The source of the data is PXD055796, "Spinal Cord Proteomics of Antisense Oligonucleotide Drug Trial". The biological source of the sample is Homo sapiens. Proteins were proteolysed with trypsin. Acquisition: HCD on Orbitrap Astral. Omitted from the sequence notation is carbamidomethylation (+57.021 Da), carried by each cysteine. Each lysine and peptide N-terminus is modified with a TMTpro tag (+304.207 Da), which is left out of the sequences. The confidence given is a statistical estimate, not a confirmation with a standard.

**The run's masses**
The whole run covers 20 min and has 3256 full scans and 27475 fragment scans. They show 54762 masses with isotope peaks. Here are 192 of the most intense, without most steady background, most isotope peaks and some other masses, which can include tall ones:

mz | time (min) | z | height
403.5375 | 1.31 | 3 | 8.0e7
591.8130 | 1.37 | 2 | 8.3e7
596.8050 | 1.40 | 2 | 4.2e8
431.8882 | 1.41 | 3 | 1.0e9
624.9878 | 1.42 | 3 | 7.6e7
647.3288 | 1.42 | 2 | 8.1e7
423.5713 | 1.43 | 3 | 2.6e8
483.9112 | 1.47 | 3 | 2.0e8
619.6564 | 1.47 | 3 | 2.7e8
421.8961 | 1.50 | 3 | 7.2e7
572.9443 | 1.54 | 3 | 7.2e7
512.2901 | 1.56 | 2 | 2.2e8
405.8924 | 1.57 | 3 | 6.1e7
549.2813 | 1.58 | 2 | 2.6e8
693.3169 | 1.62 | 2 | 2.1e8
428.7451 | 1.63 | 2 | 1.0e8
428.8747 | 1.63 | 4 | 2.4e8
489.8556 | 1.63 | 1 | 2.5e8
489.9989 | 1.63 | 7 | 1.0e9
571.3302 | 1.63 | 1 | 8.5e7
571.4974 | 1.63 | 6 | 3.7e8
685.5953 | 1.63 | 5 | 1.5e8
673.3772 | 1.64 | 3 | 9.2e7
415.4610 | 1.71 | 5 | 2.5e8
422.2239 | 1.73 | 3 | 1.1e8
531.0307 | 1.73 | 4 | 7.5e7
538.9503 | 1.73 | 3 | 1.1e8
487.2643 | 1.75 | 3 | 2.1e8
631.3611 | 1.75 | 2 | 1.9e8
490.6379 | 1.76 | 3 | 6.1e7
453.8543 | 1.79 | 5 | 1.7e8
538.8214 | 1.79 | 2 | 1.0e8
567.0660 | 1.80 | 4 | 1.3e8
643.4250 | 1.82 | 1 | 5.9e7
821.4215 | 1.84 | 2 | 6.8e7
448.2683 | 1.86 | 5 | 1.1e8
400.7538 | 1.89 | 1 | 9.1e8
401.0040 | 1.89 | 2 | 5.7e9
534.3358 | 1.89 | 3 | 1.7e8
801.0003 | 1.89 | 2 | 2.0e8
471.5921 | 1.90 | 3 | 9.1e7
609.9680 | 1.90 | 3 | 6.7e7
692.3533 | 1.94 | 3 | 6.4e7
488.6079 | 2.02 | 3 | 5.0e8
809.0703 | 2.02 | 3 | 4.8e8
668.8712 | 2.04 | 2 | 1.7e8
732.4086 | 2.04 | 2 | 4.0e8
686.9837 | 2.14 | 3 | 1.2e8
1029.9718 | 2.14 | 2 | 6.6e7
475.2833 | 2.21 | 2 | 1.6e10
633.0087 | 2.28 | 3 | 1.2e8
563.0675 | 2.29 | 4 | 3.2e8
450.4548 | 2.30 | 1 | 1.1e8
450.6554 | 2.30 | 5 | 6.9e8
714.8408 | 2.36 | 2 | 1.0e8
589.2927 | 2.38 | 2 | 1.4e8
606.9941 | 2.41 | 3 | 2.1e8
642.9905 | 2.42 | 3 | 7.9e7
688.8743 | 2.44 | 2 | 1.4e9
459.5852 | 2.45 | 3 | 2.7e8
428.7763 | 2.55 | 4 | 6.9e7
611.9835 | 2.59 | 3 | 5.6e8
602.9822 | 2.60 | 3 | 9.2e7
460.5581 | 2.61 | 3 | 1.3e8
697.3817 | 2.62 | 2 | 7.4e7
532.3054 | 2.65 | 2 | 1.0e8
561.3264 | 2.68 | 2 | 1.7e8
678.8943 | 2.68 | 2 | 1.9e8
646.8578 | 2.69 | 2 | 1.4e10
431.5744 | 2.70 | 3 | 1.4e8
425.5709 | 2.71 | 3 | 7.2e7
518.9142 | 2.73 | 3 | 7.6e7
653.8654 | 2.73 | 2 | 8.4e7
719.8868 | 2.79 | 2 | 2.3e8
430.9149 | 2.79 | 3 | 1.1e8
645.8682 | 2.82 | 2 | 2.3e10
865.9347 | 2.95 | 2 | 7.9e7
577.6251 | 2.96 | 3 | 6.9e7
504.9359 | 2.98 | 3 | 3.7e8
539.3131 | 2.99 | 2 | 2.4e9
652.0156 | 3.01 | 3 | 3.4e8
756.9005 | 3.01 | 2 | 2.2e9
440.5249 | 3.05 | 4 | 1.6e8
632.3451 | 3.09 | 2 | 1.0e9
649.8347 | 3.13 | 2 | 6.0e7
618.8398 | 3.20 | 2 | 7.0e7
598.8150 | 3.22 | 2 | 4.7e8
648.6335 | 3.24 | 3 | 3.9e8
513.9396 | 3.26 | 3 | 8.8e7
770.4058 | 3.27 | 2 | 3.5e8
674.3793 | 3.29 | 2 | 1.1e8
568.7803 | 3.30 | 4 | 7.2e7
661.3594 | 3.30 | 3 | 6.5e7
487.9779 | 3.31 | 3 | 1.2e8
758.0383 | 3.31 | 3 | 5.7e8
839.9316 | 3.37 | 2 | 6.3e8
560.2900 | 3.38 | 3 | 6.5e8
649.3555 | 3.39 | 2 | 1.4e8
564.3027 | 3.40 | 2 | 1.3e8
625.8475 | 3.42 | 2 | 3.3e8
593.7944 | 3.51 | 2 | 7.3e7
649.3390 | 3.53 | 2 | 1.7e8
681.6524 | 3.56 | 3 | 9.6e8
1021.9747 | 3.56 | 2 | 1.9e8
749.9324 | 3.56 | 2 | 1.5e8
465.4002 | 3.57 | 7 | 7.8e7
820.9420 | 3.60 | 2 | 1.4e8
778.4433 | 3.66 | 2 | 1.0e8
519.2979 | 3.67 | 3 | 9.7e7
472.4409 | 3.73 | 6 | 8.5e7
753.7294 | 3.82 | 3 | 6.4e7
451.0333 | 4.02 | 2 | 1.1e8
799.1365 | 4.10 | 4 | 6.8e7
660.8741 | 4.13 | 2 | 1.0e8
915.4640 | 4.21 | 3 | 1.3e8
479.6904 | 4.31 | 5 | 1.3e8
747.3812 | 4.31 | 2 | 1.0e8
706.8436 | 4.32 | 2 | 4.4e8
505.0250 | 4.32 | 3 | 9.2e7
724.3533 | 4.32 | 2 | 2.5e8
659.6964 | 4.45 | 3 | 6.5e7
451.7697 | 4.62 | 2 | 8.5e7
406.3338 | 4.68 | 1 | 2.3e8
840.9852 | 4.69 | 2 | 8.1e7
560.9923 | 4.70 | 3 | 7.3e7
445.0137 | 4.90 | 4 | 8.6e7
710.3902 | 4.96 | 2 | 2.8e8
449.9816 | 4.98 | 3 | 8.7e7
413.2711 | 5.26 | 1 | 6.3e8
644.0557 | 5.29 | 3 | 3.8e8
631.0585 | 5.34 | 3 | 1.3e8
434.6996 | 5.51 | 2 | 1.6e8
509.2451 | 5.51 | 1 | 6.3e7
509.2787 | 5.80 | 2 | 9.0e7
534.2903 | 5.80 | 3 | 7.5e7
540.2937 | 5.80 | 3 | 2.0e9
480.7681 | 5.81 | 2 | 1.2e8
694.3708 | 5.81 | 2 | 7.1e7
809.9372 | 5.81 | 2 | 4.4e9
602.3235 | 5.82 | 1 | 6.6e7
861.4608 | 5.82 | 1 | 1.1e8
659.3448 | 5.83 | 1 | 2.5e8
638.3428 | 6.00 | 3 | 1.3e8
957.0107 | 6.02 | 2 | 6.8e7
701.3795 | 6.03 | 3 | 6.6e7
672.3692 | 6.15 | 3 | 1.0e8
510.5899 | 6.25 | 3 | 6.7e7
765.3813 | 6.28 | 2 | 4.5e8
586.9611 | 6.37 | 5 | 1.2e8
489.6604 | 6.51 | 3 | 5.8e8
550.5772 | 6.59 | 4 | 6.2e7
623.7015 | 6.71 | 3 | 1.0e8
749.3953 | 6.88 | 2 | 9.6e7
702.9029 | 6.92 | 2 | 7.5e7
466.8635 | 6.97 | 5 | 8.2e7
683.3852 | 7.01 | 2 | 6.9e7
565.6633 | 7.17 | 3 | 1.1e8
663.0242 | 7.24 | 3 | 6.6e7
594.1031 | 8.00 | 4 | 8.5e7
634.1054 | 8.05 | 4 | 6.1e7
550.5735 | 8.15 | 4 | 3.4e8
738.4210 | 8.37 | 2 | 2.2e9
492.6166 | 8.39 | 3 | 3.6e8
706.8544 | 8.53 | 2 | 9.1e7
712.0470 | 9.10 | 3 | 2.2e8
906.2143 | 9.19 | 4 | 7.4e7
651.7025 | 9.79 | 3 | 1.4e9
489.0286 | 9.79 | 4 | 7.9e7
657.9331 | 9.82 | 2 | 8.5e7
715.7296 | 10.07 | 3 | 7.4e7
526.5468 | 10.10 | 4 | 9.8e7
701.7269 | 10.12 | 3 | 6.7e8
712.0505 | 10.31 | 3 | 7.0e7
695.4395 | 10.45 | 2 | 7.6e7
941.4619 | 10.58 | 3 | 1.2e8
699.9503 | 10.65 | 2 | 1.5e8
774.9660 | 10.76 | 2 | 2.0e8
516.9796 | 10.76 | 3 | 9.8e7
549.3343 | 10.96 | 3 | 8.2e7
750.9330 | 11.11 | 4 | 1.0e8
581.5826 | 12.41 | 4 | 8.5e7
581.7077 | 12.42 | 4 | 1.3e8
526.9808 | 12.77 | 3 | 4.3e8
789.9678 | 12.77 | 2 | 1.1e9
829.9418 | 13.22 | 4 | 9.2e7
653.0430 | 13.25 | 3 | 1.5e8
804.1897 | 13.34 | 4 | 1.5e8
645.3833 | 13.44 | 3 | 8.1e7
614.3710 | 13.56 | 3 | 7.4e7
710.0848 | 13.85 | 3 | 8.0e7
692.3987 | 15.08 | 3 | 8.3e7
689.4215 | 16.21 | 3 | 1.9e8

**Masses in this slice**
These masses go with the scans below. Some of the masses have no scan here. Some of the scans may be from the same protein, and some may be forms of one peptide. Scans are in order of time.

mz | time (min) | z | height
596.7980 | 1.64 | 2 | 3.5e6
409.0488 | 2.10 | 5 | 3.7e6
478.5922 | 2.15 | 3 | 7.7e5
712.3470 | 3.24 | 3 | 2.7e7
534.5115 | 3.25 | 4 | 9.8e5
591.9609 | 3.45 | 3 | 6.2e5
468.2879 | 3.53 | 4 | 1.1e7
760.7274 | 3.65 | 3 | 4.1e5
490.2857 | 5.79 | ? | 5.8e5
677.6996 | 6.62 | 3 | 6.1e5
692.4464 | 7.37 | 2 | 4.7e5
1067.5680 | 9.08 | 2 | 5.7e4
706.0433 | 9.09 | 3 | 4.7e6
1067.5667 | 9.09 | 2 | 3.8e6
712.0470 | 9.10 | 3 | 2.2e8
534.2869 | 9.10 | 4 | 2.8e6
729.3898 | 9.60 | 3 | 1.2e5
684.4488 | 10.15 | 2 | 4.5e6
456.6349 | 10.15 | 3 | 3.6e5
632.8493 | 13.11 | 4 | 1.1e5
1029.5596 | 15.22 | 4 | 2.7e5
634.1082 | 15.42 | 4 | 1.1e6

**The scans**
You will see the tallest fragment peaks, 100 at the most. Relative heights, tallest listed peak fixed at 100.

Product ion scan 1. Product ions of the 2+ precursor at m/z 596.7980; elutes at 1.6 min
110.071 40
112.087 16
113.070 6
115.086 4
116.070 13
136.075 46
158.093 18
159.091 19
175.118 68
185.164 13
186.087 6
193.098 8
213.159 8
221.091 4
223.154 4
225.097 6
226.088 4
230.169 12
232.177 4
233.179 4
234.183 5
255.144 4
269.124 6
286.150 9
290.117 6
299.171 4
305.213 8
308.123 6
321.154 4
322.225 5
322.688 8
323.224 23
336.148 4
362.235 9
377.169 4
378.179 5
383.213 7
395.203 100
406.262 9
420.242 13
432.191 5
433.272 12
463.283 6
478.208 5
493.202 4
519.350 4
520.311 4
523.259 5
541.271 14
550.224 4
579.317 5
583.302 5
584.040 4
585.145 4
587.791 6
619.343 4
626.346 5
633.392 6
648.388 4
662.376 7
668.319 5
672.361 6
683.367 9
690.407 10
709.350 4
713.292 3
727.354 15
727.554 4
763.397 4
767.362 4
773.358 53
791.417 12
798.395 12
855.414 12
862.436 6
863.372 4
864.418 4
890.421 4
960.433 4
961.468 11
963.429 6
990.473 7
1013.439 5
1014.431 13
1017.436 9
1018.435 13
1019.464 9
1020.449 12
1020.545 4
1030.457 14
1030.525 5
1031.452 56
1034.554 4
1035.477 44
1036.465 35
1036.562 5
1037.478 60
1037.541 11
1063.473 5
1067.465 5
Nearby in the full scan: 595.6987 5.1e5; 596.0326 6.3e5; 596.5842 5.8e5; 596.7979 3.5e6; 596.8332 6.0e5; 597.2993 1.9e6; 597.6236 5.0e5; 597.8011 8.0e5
Peak assignments:
175.118 y1+ +R
395.203 y3+ +GY
362.235 b1+ +G
463.283 b2+ +T
626.346 b3+ +Y
683.367 b4+ +G
798.395 b5+ +D
855.414 b6+ +G
158.093 y1-NH3+
321.154 y2-NH3+
378.179 y3-NH3+
493.202 y4-NH3+
550.224 y5-NH3+
713.292 y6-NH3+
587.791 precursor-H2O++
112.087 imm R-NH3
136.075 imm Y
305.213 whole tag
Putative peptide: GTYGDGYR
Est. probability: 0.99
Protein: ATP-binding cassette sub-family A member 2 (ABCA2, Q9BZC7)

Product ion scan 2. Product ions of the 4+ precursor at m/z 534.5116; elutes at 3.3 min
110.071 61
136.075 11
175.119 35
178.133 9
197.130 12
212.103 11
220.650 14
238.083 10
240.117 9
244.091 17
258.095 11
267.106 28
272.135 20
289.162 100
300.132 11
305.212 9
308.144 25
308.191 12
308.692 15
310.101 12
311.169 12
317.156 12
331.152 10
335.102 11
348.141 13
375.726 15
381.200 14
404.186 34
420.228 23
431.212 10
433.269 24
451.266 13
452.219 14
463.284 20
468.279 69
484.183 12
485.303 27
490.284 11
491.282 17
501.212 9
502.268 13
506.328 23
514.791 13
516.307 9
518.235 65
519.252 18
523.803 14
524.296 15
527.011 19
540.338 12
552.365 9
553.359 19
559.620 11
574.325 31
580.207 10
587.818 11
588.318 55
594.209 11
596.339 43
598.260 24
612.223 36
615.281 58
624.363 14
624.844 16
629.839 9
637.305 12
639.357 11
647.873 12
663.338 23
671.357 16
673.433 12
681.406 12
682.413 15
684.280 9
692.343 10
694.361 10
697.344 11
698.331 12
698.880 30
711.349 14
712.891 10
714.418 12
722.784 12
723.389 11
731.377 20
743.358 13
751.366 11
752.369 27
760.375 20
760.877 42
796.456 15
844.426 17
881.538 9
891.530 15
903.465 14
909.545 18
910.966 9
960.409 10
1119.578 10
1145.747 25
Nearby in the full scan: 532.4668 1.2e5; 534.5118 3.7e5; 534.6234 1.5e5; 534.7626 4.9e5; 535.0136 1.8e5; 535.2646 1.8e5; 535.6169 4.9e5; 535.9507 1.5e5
Peak assignments:
175.119 y1+ +R
289.162 y2+ +N
404.186 y3+ +D
518.235 y4+ +N
615.281 y5+ +P
308.144 y5++
960.409 y8+ +TED
468.279 b1+ +Y
596.339 b2+ +Q
796.456 b4+ +LS
909.545 b5+ +I
523.803 b6++ +H
588.318 b7++ +E
760.877 b10++ +TED
272.135 y2-NH3+
501.212 y4-NH3+
598.260 y5-NH3+
891.530 b5-H2O+
514.791 b6-H2O++
629.839 b8-H2O++
694.361 b9-H2O++
752.369 b10-NH3++
881.538 a5+
212.103 internal-PN
451.266 internal-LSIH
110.071 imm H
136.075 imm Y
305.212 whole tag
Putative peptide: YQLSIHETEDPNDNR
Est. probability: 0.99
Protein: Sodium/potassium-transporting ATPase subunit alpha-3 (ATP1A3, P13637)

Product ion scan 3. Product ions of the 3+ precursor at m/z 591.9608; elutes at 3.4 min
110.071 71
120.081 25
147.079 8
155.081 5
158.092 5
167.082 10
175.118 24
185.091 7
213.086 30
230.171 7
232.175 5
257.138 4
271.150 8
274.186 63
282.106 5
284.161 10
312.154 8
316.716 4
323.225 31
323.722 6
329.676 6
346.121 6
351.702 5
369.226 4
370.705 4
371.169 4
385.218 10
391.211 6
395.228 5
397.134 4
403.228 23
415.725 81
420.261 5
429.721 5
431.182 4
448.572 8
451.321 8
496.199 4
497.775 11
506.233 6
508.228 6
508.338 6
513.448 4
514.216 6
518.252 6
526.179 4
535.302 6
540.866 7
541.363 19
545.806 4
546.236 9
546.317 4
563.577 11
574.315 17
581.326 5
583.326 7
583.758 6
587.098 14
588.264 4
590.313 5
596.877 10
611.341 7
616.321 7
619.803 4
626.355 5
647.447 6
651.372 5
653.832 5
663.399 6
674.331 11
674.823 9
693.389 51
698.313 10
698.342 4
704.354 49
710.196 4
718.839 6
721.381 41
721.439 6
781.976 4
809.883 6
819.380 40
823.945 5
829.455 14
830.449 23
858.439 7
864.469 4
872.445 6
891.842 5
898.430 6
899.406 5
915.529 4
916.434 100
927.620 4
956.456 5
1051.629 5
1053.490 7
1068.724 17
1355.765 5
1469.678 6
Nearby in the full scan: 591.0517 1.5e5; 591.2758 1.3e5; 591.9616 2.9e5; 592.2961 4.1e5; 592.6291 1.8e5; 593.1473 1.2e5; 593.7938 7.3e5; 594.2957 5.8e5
Peak assignments:
175.118 y1+ +R
274.186 y2+ +V
403.228 y3+ +E
518.252 y4+ +D
704.354 y6+ +VS
819.380 y7+ +D
916.434 y8+ +P
1053.490 y9+ +H
574.315 b3+ +Q[Ammonia-loss]AS
721.381 b4+ +F
858.439 b5+ +H
429.721 b5++
158.092 y1-NH3+
385.218 y3-H2O+
588.264 y5-NH3+
898.430 y8-H2O+
899.406 y8-NH3+
619.803 b9-H2O++
546.317 a3+
693.389 a4+
830.449 a5+
185.091 internal-PD-CO
213.086 internal-PD
312.154 internal-PDV
514.216 internal-PDVSD
110.071 imm H
120.081 imm F
Putative peptide: Q[Ammonia-loss]ASFHPDVSDEVR
Est. probability: 0.70
Protein: Talin-2 (TLN2, Q9Y4G6), if the peptide is right

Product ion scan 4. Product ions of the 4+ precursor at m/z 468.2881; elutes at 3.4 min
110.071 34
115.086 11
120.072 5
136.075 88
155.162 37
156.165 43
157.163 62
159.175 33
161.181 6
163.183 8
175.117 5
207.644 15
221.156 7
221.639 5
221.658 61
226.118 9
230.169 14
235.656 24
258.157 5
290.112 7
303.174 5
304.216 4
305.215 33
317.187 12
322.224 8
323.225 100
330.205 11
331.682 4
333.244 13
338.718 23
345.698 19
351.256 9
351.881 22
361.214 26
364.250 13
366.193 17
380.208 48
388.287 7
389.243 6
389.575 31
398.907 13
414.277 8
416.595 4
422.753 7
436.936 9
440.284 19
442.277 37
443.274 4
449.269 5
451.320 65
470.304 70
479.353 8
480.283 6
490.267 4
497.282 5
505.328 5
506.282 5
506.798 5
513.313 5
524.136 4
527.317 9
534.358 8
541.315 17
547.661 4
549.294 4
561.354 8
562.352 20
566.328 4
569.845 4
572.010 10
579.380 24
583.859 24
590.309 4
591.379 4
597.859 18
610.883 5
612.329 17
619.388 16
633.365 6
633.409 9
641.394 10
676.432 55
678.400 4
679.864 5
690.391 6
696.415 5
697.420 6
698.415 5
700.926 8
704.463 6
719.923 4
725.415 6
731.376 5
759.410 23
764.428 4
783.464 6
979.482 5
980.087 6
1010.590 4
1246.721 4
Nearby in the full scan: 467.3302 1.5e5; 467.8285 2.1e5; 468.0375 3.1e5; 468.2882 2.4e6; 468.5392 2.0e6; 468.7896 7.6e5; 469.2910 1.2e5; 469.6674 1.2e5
Peak assignments: -
Putative peptide: no peptide assigned

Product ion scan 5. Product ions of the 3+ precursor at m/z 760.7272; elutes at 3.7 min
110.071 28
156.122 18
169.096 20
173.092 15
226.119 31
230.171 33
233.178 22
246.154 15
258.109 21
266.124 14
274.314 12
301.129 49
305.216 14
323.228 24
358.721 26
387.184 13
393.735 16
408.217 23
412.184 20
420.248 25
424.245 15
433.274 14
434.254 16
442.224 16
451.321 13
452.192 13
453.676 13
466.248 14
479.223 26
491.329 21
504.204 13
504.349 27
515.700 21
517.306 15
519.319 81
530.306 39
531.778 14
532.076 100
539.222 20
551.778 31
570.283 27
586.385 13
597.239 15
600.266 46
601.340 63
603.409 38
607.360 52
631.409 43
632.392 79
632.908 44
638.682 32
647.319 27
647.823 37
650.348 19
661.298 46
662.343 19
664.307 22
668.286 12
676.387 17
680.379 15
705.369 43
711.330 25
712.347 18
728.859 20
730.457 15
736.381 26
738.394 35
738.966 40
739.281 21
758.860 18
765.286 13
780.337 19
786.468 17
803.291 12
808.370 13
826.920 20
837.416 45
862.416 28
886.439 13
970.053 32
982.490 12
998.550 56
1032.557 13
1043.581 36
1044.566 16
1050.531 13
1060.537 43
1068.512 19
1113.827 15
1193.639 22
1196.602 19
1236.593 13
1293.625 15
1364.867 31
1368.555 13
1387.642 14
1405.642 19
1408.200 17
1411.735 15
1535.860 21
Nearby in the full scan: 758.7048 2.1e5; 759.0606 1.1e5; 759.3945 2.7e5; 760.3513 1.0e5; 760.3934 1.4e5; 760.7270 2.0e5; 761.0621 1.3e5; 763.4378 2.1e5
Peak assignments:
246.154 y2+ +AR
530.306 y5+ +GNL
601.340 y6+ +A
738.394 y7+ +H
1068.512 y11+
570.283 y12++ +A
1236.593 y13+ +P
1293.625 y14+ +G
647.319 y14++
420.248 b1+ +D
519.319 b2+ +V
632.392 b3+ +L
786.468 b5+ +PG
1043.581 b8+ +AEG
1405.642 y15-NH3+
1193.639 b10-H2O+
226.119 internal-PGA
258.109 internal-GAE
266.124 internal-GHA
412.184 internal-PGAEG
110.071 imm H
305.216 whole tag
647.823 y14++ 13C
Putative peptide: DVLPGAEGPASGEGHAGNLAR picked at isotope +1
Est. probability: 0.99
Protein: ATP-binding cassette sub-family A member 2 (ABCA2, Q9BZC7)

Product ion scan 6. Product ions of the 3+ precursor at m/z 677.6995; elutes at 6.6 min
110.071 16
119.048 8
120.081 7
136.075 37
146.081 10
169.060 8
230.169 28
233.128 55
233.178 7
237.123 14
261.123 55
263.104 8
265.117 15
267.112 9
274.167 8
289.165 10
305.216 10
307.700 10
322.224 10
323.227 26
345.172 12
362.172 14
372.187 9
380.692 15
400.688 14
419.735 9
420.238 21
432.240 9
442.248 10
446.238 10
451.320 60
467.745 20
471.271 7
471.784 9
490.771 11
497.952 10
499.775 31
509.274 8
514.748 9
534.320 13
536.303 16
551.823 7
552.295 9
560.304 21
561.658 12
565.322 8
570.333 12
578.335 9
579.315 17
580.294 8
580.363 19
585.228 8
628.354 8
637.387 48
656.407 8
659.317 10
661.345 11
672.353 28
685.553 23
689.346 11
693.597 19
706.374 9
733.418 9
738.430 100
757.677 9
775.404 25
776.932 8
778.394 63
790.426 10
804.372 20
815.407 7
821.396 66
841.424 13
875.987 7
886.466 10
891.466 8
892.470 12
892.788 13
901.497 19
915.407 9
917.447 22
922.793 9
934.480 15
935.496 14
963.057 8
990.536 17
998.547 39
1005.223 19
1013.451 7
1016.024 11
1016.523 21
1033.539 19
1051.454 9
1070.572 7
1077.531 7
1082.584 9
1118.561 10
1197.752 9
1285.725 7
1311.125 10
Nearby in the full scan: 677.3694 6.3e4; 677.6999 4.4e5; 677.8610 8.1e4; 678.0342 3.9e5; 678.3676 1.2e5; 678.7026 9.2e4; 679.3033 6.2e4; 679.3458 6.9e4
Peak assignments:
451.320 y1+ +K
580.363 y2+ +E
637.387 y3+ +G
738.430 y4+ +T
901.497 y5+ +Y
998.547 y6+ +P
499.775 y6++
420.238 b1+ +D
289.165 b2++ +R[Deamidated]
706.374 b3+ +E
821.396 b4+ +D
934.480 b5+ +L
467.745 b5++
1033.539 b6+ +V
442.248 y5-H2O++
490.771 y6-H2O++
560.304 b2-NH3+
689.346 b3-NH3+
345.172 b3-NH3++
804.372 b4-NH3+
917.447 b5-NH3+
1016.523 b6-NH3+
362.172 internal-PYT
136.075 imm Y
305.216 whole tag
Putative peptide: DR[Deamidated]EDLVPYTGEK
Est. probability: 0.80
Protein: Tropomodulin-1 (TMOD1, P28289), if the peptide is right

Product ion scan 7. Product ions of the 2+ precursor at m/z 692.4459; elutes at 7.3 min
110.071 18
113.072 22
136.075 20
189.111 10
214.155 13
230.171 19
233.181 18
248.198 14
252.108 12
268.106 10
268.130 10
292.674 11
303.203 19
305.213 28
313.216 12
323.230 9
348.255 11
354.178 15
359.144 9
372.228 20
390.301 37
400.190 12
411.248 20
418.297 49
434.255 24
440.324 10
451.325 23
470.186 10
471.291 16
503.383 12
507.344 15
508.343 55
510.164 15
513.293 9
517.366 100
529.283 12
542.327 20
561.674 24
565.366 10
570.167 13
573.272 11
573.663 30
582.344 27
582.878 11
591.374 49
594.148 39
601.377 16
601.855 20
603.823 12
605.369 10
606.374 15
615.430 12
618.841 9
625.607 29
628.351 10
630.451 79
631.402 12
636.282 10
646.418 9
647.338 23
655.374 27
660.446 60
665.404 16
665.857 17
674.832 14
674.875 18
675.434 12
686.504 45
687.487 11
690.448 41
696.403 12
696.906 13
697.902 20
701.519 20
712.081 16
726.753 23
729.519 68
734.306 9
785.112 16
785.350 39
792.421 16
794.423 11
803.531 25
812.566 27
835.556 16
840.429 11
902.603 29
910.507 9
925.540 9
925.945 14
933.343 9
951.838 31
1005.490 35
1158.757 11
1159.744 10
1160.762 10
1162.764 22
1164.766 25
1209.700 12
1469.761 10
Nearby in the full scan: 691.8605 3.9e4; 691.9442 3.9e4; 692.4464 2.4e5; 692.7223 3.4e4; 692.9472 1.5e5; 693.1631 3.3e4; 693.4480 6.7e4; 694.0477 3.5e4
Peak assignments:
451.325 y1+ +K
508.343 y2+ +G
655.374 y3+ +M[Oxidation]
418.297 b1+ +L
517.366 b2+ +V
630.451 b3+ +I
729.519 b4+ +V
591.374 y3-CH4SO+
690.448 y4-CH4SO+
803.531 y5-CH4SO+
902.603 y6-CH4SO+
390.301 a1+
701.519 a4+
660.446 precursor-CH4SO++
305.213 whole tag
Putative peptide: LVIVM[Oxidation]GK
Est. probability: 0.99
Protein: Isoform IIb of Profilin-2 (PFN2, P35080-2)

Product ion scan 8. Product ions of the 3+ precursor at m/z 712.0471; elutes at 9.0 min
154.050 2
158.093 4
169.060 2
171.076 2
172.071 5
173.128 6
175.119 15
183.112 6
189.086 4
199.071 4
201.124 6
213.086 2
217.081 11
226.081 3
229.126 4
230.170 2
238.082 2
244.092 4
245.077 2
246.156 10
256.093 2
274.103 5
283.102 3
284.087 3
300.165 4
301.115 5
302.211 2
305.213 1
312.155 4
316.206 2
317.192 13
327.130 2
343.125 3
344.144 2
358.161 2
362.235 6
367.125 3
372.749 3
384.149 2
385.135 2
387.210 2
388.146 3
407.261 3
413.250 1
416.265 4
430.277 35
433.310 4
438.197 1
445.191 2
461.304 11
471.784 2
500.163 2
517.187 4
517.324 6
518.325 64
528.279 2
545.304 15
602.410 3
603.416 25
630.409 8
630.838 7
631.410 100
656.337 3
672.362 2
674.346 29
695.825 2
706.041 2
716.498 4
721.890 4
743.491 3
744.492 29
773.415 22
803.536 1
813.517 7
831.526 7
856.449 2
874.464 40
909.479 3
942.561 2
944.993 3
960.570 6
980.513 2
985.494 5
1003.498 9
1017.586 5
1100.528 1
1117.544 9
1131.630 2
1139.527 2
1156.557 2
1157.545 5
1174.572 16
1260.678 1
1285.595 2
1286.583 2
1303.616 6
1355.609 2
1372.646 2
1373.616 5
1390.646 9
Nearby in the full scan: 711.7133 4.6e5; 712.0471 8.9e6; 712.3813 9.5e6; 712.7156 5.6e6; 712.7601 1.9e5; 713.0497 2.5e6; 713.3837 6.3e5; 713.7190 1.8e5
Peak assignments:
175.119 y1+ +R
246.156 y2+ +A
317.192 y3+ +A
430.277 y4+ +I
545.304 y5+ +D
674.346 y6+ +E
773.415 y7+ +V
387.210 y7++
874.464 y8+ +T
1003.498 y9+ +E
1117.544 y10+ +N
1174.572 y11+ +G
1303.616 y12+ +E
1390.646 y13+ +S
695.825 y13++
362.235 b1+ +G
461.304 b2+ +V
518.325 b3+ +G
631.410 b4+ +I
744.492 b5+ +I
831.526 b6+ +S
960.570 b7+ +E
1017.586 b8+ +G
1131.630 b9+ +N
1260.678 b10+ +E
158.093 y1-NH3+
300.165 y3-NH3+
413.250 y4-NH3+
528.279 y5-NH3+
656.337 y6-H2O+
856.449 y8-H2O+
985.494 y9-H2O+
1100.528 y10-NH3+
1156.557 y11-H2O+
1157.545 y11-NH3+
1285.595 y12-H2O+
1286.583 y12-NH3+
1372.646 y13-H2O+
1373.616 y13-NH3+
813.517 b6-H2O+
942.561 b7-H2O+
433.310 a2+
603.416 a4+
716.498 a5+
706.041 precursor-H2O+++
172.071 internal-GN
173.128 internal-IS-CO
183.112 internal-IS-H2O
189.086 internal-SE-CO
199.071 internal-SE-H2O
201.124 internal-IS
217.081 internal-SE
226.081 internal-NE-H2O
244.092 internal-NE
245.077 internal-ED
256.093 internal-SEG-H2O
274.103 internal-SEG
283.102 internal-EGN-H2O
301.115 internal-EGN
344.144 internal-VED
358.161 internal-EDI
388.146 internal-SEGN
445.191 internal-TVED
305.213 whole tag
Putative peptide: GVGIISEGNETVEDIAAR
Est. probability: 0.99
Protein: Sodium/potassium-transporting ATPase subunit alpha-3 (ATP1A3, P13637) (or a close relative)

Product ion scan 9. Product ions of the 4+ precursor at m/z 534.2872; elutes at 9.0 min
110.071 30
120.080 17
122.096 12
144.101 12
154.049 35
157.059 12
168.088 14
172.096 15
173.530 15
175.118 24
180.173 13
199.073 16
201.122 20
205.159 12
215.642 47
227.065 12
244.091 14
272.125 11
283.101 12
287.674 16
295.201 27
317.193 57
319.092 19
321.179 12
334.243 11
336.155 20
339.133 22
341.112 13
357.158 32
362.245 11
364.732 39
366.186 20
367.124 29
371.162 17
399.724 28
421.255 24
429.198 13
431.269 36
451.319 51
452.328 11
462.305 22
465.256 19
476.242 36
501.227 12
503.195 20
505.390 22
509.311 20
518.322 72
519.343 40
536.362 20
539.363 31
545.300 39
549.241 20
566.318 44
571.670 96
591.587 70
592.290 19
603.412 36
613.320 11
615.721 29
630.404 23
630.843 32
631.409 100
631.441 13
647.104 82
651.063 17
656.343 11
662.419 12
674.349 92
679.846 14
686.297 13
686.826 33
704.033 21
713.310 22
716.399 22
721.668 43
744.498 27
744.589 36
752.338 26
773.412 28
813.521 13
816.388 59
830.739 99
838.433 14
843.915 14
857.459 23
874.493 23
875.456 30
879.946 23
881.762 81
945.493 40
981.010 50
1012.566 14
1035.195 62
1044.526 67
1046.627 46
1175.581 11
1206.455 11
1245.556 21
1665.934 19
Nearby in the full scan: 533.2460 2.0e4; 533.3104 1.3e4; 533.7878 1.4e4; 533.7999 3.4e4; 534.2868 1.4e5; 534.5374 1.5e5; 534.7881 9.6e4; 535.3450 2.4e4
Same neutral mass as scan 8, in a different charge state and at about the same time. The peaks in common include that scan's b3+, b4+, b5+, y1+, y3+, y5+, y6+ and y7+.
Peak assignments:
175.118 y1+ +R
317.193 y3+ +AA
215.642 y4++ +I
545.300 y5+ +D
674.349 y6+ +E
773.412 y7+ +V
518.322 b3+ +GVG
631.409 b4+ +I
744.498 b5+ +I
656.343 y6-H2O+
686.826 y13-H2O++
813.521 b6-H2O+
334.243 a1+
603.412 a4+
Putative peptide: GVGIISEGNETVEDIAAR
Est. probability: 0.99
Protein: Sodium/potassium-transporting ATPase subunit alpha-3 (ATP1A3, P13637) (or a close relative)

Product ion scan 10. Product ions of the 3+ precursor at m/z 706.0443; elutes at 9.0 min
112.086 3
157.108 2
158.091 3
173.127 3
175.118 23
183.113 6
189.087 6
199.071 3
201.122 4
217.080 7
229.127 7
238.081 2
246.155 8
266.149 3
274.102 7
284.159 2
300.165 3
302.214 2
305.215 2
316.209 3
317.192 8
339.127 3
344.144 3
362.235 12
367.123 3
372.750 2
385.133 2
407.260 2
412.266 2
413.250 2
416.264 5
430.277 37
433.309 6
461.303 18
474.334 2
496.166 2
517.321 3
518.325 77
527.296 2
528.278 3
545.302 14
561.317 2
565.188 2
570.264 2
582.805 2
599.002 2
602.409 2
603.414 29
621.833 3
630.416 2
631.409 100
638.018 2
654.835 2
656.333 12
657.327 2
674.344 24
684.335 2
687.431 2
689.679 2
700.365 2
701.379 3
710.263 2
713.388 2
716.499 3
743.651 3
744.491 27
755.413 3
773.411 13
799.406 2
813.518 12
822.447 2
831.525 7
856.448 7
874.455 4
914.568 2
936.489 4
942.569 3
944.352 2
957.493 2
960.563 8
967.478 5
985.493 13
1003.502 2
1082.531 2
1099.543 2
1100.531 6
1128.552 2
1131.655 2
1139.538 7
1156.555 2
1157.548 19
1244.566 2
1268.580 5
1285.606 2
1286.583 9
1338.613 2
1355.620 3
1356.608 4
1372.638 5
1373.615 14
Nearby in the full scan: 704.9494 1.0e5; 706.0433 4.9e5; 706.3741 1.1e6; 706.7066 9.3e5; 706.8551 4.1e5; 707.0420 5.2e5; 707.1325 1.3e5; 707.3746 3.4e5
Against scan 8, this peptide measures about 18.01 Da lighter. Shared peaks include scan 8's y1+, y2+, y3+, y4+, y5+, y6+, y7+ and y8+. Moved by the same mass: scan 8's y9+ to 985.493, y10+ to 1099.543, y11+ to 1156.555, y12+ to 1285.606, y13+ to 1372.638.
Peak assignments:
175.118 y1+ +R
246.155 y2+ +A
317.192 y3+ +A
430.277 y4+ +I
545.302 y5+ +D
674.344 y6+ +E
773.411 y7+ +V
874.455 y8+ +T
985.493 y9+ +E[Dehydrated]
1099.543 y10+ +N
1156.555 y11+ +G
1285.606 y12+ +E
1372.638 y13+ +S
362.235 b1+ +G
461.303 b2+ +V
518.325 b3+ +G
631.409 b4+ +I
744.491 b5+ +I
831.525 b6+ +S
960.563 b7+ +E
157.108 y1-H2O+
158.091 y1-NH3+
229.127 y2-NH3+
300.165 y3-NH3+
412.266 y4-H2O+
413.250 y4-NH3+
527.296 y5-H2O+
528.278 y5-NH3+
656.333 y6-H2O+
856.448 y8-H2O+
967.478 y9-H2O+
1139.538 y11-NH3+
570.264 y11-NH3++
1268.580 y12-NH3+
813.518 b6-H2O+
433.309 a2+
603.414 a4+
716.499 a5+
700.365 precursor-NH3+++
173.127 internal-IS-CO
183.113 internal-IS-H2O
189.087 internal-SE-CO
199.071 internal-SE-H2O
201.122 internal-IS
217.080 internal-SE
274.102 internal-SEG
344.144 internal-VED
112.086 imm R-NH3
305.215 whole tag
Putative peptide: GVGIISEGNE[Dehydrated]TVEDIAAR
Est. probability: 0.75
Other contenders: GVGIISEGNET[Dehydrated]VEDIAAR (0.15)
Protein: Sodium/potassium-transporting ATPase subunit alpha-3 (ATP1A3, P13637) (or a close relative)

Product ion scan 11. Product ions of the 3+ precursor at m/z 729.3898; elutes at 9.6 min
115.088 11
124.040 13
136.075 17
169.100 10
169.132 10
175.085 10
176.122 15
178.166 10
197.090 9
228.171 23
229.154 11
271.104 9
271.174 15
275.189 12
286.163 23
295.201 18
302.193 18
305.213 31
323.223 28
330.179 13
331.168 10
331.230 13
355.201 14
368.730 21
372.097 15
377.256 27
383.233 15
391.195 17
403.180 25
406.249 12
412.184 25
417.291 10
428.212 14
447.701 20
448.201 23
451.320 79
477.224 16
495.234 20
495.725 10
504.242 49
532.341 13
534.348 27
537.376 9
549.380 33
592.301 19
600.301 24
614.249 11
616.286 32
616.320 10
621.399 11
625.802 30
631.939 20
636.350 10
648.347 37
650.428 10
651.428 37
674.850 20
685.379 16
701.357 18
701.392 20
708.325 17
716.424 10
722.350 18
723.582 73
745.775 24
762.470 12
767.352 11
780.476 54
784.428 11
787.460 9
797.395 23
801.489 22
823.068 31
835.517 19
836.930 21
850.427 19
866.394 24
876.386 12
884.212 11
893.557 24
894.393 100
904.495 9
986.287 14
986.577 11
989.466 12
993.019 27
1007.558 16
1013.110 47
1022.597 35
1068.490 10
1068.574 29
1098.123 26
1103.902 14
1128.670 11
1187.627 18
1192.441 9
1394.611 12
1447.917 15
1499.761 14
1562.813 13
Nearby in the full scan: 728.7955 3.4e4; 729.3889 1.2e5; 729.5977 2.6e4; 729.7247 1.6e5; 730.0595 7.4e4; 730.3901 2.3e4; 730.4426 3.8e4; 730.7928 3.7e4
Peak assignments:
451.320 y1+ +K
651.428 y3+ +TV
780.476 y4+ +E
893.557 y5+ +L
1022.597 y6+ +E
894.393 b5+
762.470 y4-H2O+
876.386 b5-H2O+
989.466 b6-H2O+
866.394 a5+
305.213 whole tag
Putative peptide: ECDNALRELETVK picked at isotope +1
Est. probability: 0.65
Other contenders: ECDN[Deamidated]ALRELETVK (0.25)
Protein: Talin-2 (TLN2, Q9Y4G6)

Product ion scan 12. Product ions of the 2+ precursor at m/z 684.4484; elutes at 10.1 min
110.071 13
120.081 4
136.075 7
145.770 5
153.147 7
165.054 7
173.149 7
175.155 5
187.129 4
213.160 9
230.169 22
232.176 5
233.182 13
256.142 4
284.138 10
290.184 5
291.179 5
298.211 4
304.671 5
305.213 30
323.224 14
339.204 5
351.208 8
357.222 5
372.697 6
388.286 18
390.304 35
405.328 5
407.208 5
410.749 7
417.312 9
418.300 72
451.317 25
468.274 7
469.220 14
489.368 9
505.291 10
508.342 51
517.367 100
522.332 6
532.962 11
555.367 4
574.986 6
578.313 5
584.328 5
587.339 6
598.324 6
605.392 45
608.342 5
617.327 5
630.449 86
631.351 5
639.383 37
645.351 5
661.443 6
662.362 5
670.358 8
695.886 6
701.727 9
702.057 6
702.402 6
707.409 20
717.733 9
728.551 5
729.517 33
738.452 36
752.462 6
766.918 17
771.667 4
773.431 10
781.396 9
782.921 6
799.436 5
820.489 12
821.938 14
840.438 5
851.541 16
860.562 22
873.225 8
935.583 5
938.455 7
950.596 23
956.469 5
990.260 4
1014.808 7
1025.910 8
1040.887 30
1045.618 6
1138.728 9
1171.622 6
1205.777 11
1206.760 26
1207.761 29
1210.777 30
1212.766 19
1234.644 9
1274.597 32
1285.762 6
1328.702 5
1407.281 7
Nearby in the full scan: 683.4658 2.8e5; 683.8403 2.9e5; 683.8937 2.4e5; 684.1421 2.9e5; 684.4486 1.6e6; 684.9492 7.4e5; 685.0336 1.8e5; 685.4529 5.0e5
Against scan 7, the neutral mass is about 16.00 Da lighter. The peaks in common include that scan's b1+, b2+, b3+, b4+, y1+ and y2+. Moved by the same mass: scan 7's y3+ to 639.383.
Peak assignments:
451.317 y1+ +K
508.342 y2+ +G
639.383 y3+ +M
738.452 y4+ +V
851.541 y5+ +I
950.596 y6+ +V
418.300 b1+ +L
517.367 b2+ +V
630.449 b3+ +I
729.517 b4+ +V
860.562 b5+ +M
390.304 a1+
489.368 a2+
305.213 whole tag
Putative peptide: LVIVMGK
Est. probability: 0.99
Protein: Isoform IIb of Profilin-2 (PFN2, P35080-2)

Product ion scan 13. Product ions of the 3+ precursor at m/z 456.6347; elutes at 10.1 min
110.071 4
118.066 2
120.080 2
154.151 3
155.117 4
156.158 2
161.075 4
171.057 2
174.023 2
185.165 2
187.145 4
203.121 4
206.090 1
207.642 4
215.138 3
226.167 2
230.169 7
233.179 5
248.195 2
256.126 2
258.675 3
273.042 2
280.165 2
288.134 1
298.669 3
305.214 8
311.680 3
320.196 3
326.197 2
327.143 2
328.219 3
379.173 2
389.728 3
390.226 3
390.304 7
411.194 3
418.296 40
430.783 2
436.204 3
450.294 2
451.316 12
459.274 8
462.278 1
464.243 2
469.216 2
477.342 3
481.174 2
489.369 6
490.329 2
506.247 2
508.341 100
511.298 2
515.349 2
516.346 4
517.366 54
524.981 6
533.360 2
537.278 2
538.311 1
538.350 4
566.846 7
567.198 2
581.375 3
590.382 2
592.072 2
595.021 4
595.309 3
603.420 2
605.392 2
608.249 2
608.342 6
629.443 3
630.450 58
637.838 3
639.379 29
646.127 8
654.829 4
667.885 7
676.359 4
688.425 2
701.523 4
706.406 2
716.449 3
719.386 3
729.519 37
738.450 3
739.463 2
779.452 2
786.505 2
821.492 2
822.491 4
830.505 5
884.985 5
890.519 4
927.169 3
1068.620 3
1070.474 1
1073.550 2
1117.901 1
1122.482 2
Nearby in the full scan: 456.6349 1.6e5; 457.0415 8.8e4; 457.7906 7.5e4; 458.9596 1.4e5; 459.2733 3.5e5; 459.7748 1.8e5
The same neutral mass as scan 12, in a different charge state and at about the same time. Recurring here: scan 12's b1+, b2+, b3+, b4+, y1+, y2+, y3+ and y4+.
Peak assignments:
451.316 y1+ +K
226.167 y1++
508.341 y2+ +G
639.379 y3+ +M
320.196 y3++
738.450 y4+ +V
418.296 b1+ +L
517.366 b2+ +V
630.450 b3+ +I
729.519 b4+ +V
490.329 y2-H2O+
311.680 y3-NH3++
390.304 a1+
489.369 a2+
701.523 a4+
305.214 whole tag
Putative peptide: LVIVMGK
Est. probability: 0.98
Protein: Isoform IIb of Profilin-2 (PFN2, P35080-2)

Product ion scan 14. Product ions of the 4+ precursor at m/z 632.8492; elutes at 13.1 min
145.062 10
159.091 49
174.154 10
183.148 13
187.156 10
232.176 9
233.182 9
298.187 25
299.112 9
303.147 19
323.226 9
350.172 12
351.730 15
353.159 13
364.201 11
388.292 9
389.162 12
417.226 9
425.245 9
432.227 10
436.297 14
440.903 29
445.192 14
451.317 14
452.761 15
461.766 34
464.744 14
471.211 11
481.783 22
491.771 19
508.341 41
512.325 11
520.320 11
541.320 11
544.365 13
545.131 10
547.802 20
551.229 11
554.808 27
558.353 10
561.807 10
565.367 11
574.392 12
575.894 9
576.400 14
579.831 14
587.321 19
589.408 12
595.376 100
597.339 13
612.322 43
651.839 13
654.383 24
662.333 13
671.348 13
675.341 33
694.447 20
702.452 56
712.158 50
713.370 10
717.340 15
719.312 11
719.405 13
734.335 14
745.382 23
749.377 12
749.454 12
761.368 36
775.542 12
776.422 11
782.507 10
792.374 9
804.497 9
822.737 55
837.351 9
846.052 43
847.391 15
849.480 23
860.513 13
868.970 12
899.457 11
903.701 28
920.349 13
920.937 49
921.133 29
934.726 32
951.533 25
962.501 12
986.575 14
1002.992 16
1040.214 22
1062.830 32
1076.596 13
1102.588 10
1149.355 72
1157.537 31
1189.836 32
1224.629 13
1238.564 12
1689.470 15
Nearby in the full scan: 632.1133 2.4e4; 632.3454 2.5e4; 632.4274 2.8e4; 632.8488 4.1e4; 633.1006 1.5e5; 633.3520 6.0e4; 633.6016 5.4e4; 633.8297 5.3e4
Peak assignments:
451.317 y1+ +K
508.341 y2+ +G
595.376 y3+ +S
298.187 y3++
694.447 y4+ +V
574.392 b3+ +IGV
702.452 b5+ +GA
849.480 b6+ +M[Oxidation]
159.091 imm W
Putative peptide: IGVGAM[Oxidation]TWSPLACGIVSGK
Est. probability: 0.90
Protein: Voltage-gated potassium channel subunit beta-2 (KCNAB2, Q13303)

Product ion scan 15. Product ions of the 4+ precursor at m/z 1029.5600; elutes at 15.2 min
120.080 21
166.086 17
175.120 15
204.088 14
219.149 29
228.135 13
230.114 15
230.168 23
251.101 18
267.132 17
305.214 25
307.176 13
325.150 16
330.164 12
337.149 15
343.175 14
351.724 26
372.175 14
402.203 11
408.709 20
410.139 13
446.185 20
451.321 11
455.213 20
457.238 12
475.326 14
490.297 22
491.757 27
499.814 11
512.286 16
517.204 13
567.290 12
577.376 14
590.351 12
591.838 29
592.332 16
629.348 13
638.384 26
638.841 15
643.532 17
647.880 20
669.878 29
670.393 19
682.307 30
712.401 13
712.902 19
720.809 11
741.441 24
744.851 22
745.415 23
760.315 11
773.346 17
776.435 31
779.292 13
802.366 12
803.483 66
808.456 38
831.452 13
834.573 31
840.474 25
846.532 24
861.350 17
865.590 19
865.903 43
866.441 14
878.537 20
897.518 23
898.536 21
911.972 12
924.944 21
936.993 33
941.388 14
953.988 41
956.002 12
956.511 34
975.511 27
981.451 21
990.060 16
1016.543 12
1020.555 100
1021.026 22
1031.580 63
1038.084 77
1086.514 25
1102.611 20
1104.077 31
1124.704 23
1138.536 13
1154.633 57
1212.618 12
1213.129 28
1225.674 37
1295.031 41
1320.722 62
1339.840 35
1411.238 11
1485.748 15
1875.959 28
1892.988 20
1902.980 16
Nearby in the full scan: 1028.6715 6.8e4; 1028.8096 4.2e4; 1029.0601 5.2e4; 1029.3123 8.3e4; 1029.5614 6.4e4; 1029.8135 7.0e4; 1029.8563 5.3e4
Peak assignments:
175.120 y1+ +R
741.441 y13++
897.518 y16++ +ALQ
1038.084 y19++ +PPS
1102.611 y20++ +E
865.590 b2+ +KQ
647.880 b6++
712.401 b7++ +E
776.435 b8++ +Q
840.474 b9++ +Q
475.326 y8-H2O++
831.452 b9-H2O++
1892.988 b11-NH3+
305.214 whole tag
712.902 b7++ 13C
Putative peptide: KQSDNLEQQETEPPSALQSPLGCLLSLLRPR picked at isotope +2
Est. probability: 0.85
Protein: ATP-binding cassette sub-family A member 2 (ABCA2, Q9BZC7)

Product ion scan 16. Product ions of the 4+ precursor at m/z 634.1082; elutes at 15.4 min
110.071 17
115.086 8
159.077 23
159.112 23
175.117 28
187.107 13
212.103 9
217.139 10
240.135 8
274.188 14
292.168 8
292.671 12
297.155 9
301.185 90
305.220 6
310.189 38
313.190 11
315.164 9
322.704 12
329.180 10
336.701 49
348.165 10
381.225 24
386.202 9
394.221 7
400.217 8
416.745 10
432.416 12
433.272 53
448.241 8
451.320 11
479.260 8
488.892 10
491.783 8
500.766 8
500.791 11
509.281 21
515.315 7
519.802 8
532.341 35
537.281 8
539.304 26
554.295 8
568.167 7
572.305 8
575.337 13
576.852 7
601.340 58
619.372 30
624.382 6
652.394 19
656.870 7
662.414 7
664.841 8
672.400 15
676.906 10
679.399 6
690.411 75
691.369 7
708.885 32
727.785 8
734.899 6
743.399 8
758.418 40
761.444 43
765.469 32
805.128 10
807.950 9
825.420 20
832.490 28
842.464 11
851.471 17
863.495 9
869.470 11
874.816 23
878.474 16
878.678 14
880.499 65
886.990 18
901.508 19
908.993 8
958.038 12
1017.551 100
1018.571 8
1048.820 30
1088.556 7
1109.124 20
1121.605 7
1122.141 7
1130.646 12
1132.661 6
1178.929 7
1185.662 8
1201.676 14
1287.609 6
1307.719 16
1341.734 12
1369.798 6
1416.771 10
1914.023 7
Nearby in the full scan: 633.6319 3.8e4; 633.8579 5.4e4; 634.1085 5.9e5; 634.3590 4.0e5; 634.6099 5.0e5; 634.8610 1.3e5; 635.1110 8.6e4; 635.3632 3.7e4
Peak assignments:
175.117 y1+ +R
274.188 y2+ +V
539.304 y4+ +QH
652.394 y5+ +L
765.469 y6+ +L
880.499 y7+ +D
1017.551 y8+ +H
509.281 y8++
1130.646 y9+ +L
1201.676 y10+ +A
601.340 y10++
1416.771 y12+ +SQ
708.885 y12++
758.418 y13++ +V
807.950 y14++ +V
851.471 y15++ +S
886.990 y16++ +A
958.038 y18++ +AA
433.272 b1+ +Q
532.341 b2+ +V
619.372 b3+ +S
690.411 b4+ +A
761.444 b5+ +A
832.490 b6+ +A
1018.571 b8+ +SV
394.221 y3-NH3+
500.766 y8-NH3++
842.464 y15-H2O++
878.474 y16-NH3++
515.315 b2-NH3+
672.400 b4-H2O+
901.508 b7-H2O+
1121.605 b19-H2O++
662.414 a4+
159.077 internal-SA
159.112 internal-VS-CO
187.107 internal-VS
297.155 internal-VSQ-H2O
315.164 internal-VSQ
329.180 internal-VSAA
386.202 internal-VSQA
400.217 internal-SQAL
479.260 internal-LHDL
110.071 imm H
Putative peptide: QVSAAASVVSQALHDLLQHVR
Est. probability: 0.99
Protein: Talin-2 (TLN2, Q9Y4G6)

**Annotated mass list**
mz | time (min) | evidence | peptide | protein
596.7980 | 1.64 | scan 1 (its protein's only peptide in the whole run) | GTYGDGYR | ABCA2 (rests on one peptide)
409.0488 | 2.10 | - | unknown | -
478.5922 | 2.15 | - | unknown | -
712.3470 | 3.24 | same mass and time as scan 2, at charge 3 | YQLSIHETEDPNDNR | ATP1A3
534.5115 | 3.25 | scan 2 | YQLSIHETEDPNDNR | ATP1A3
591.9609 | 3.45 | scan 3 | Q[Ammonia-loss]ASFHPDVSDEVR (uncertain) | TLN2, if the peptide is right
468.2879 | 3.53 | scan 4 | unknown | -
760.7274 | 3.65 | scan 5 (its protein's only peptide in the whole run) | DVLPGAEGPASGEGHAGNLAR picked at isotope +1 | ABCA2 (rests on one peptide)
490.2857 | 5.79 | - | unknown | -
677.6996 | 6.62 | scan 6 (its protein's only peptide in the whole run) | DR[Deamidated]EDLVPYTGEK (uncertain) | TMOD1, if the peptide is right (rests on one peptide)
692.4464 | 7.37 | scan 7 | LVIVM[Oxidation]GK | PFN2
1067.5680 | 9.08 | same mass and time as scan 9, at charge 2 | GVGIISEGNETVEDIAAR | ATP1A3 (or a close relative)
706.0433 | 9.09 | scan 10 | GVGIISEGNE[Dehydrated]TVEDIAAR (site uncertain) | ATP1A3 (or a close relative)
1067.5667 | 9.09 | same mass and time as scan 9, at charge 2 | GVGIISEGNETVEDIAAR | ATP1A3 (or a close relative)
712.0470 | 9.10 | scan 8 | GVGIISEGNETVEDIAAR | ATP1A3 (or a close relative)
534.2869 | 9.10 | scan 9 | GVGIISEGNETVEDIAAR | ATP1A3 (or a close relative)
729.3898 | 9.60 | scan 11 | ECDNALRELETVK picked at isotope +1 (uncertain) | TLN2
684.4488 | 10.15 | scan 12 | LVIVMGK | PFN2
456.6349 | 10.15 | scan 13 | LVIVMGK | PFN2
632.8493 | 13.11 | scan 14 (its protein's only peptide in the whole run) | IGVGAM[Oxidation]TWSPLACGIVSGK | KCNAB2 (rests on one peptide)
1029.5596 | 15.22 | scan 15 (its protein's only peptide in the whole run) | KQSDNLEQQETEPPSALQSPLGCLLSLLRPR picked at isotope +2 | ABCA2 (rests on one peptide)
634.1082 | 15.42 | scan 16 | QVSAAASVVSQALHDLLQHVR | TLN2

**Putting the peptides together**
- Scans 1, 5 and 15: 3 peptides of ATP-binding cassette sub-family A member 2 (ABCA2, Q9BZC7). These scans cover residues 1210-1217, 1341-1361 and 2363-2393 of its 2435 residues.
- Scans 2, 8, 9 and 10: 2 peptides of Sodium/potassium-transporting ATPase subunit alpha-3 (ATP1A3, P13637). These scans cover residues 478-492 and 620-637 of its 1013 residues. 1 of the peptides could also come from a close relative.
- Scans 11 and 16: 2 peptides of Talin-2 (TLN2, Q9Y4G6). These scans cover residues 769-789 and 1364-1376 of its 2542 residues. Scan 3 may belong here too.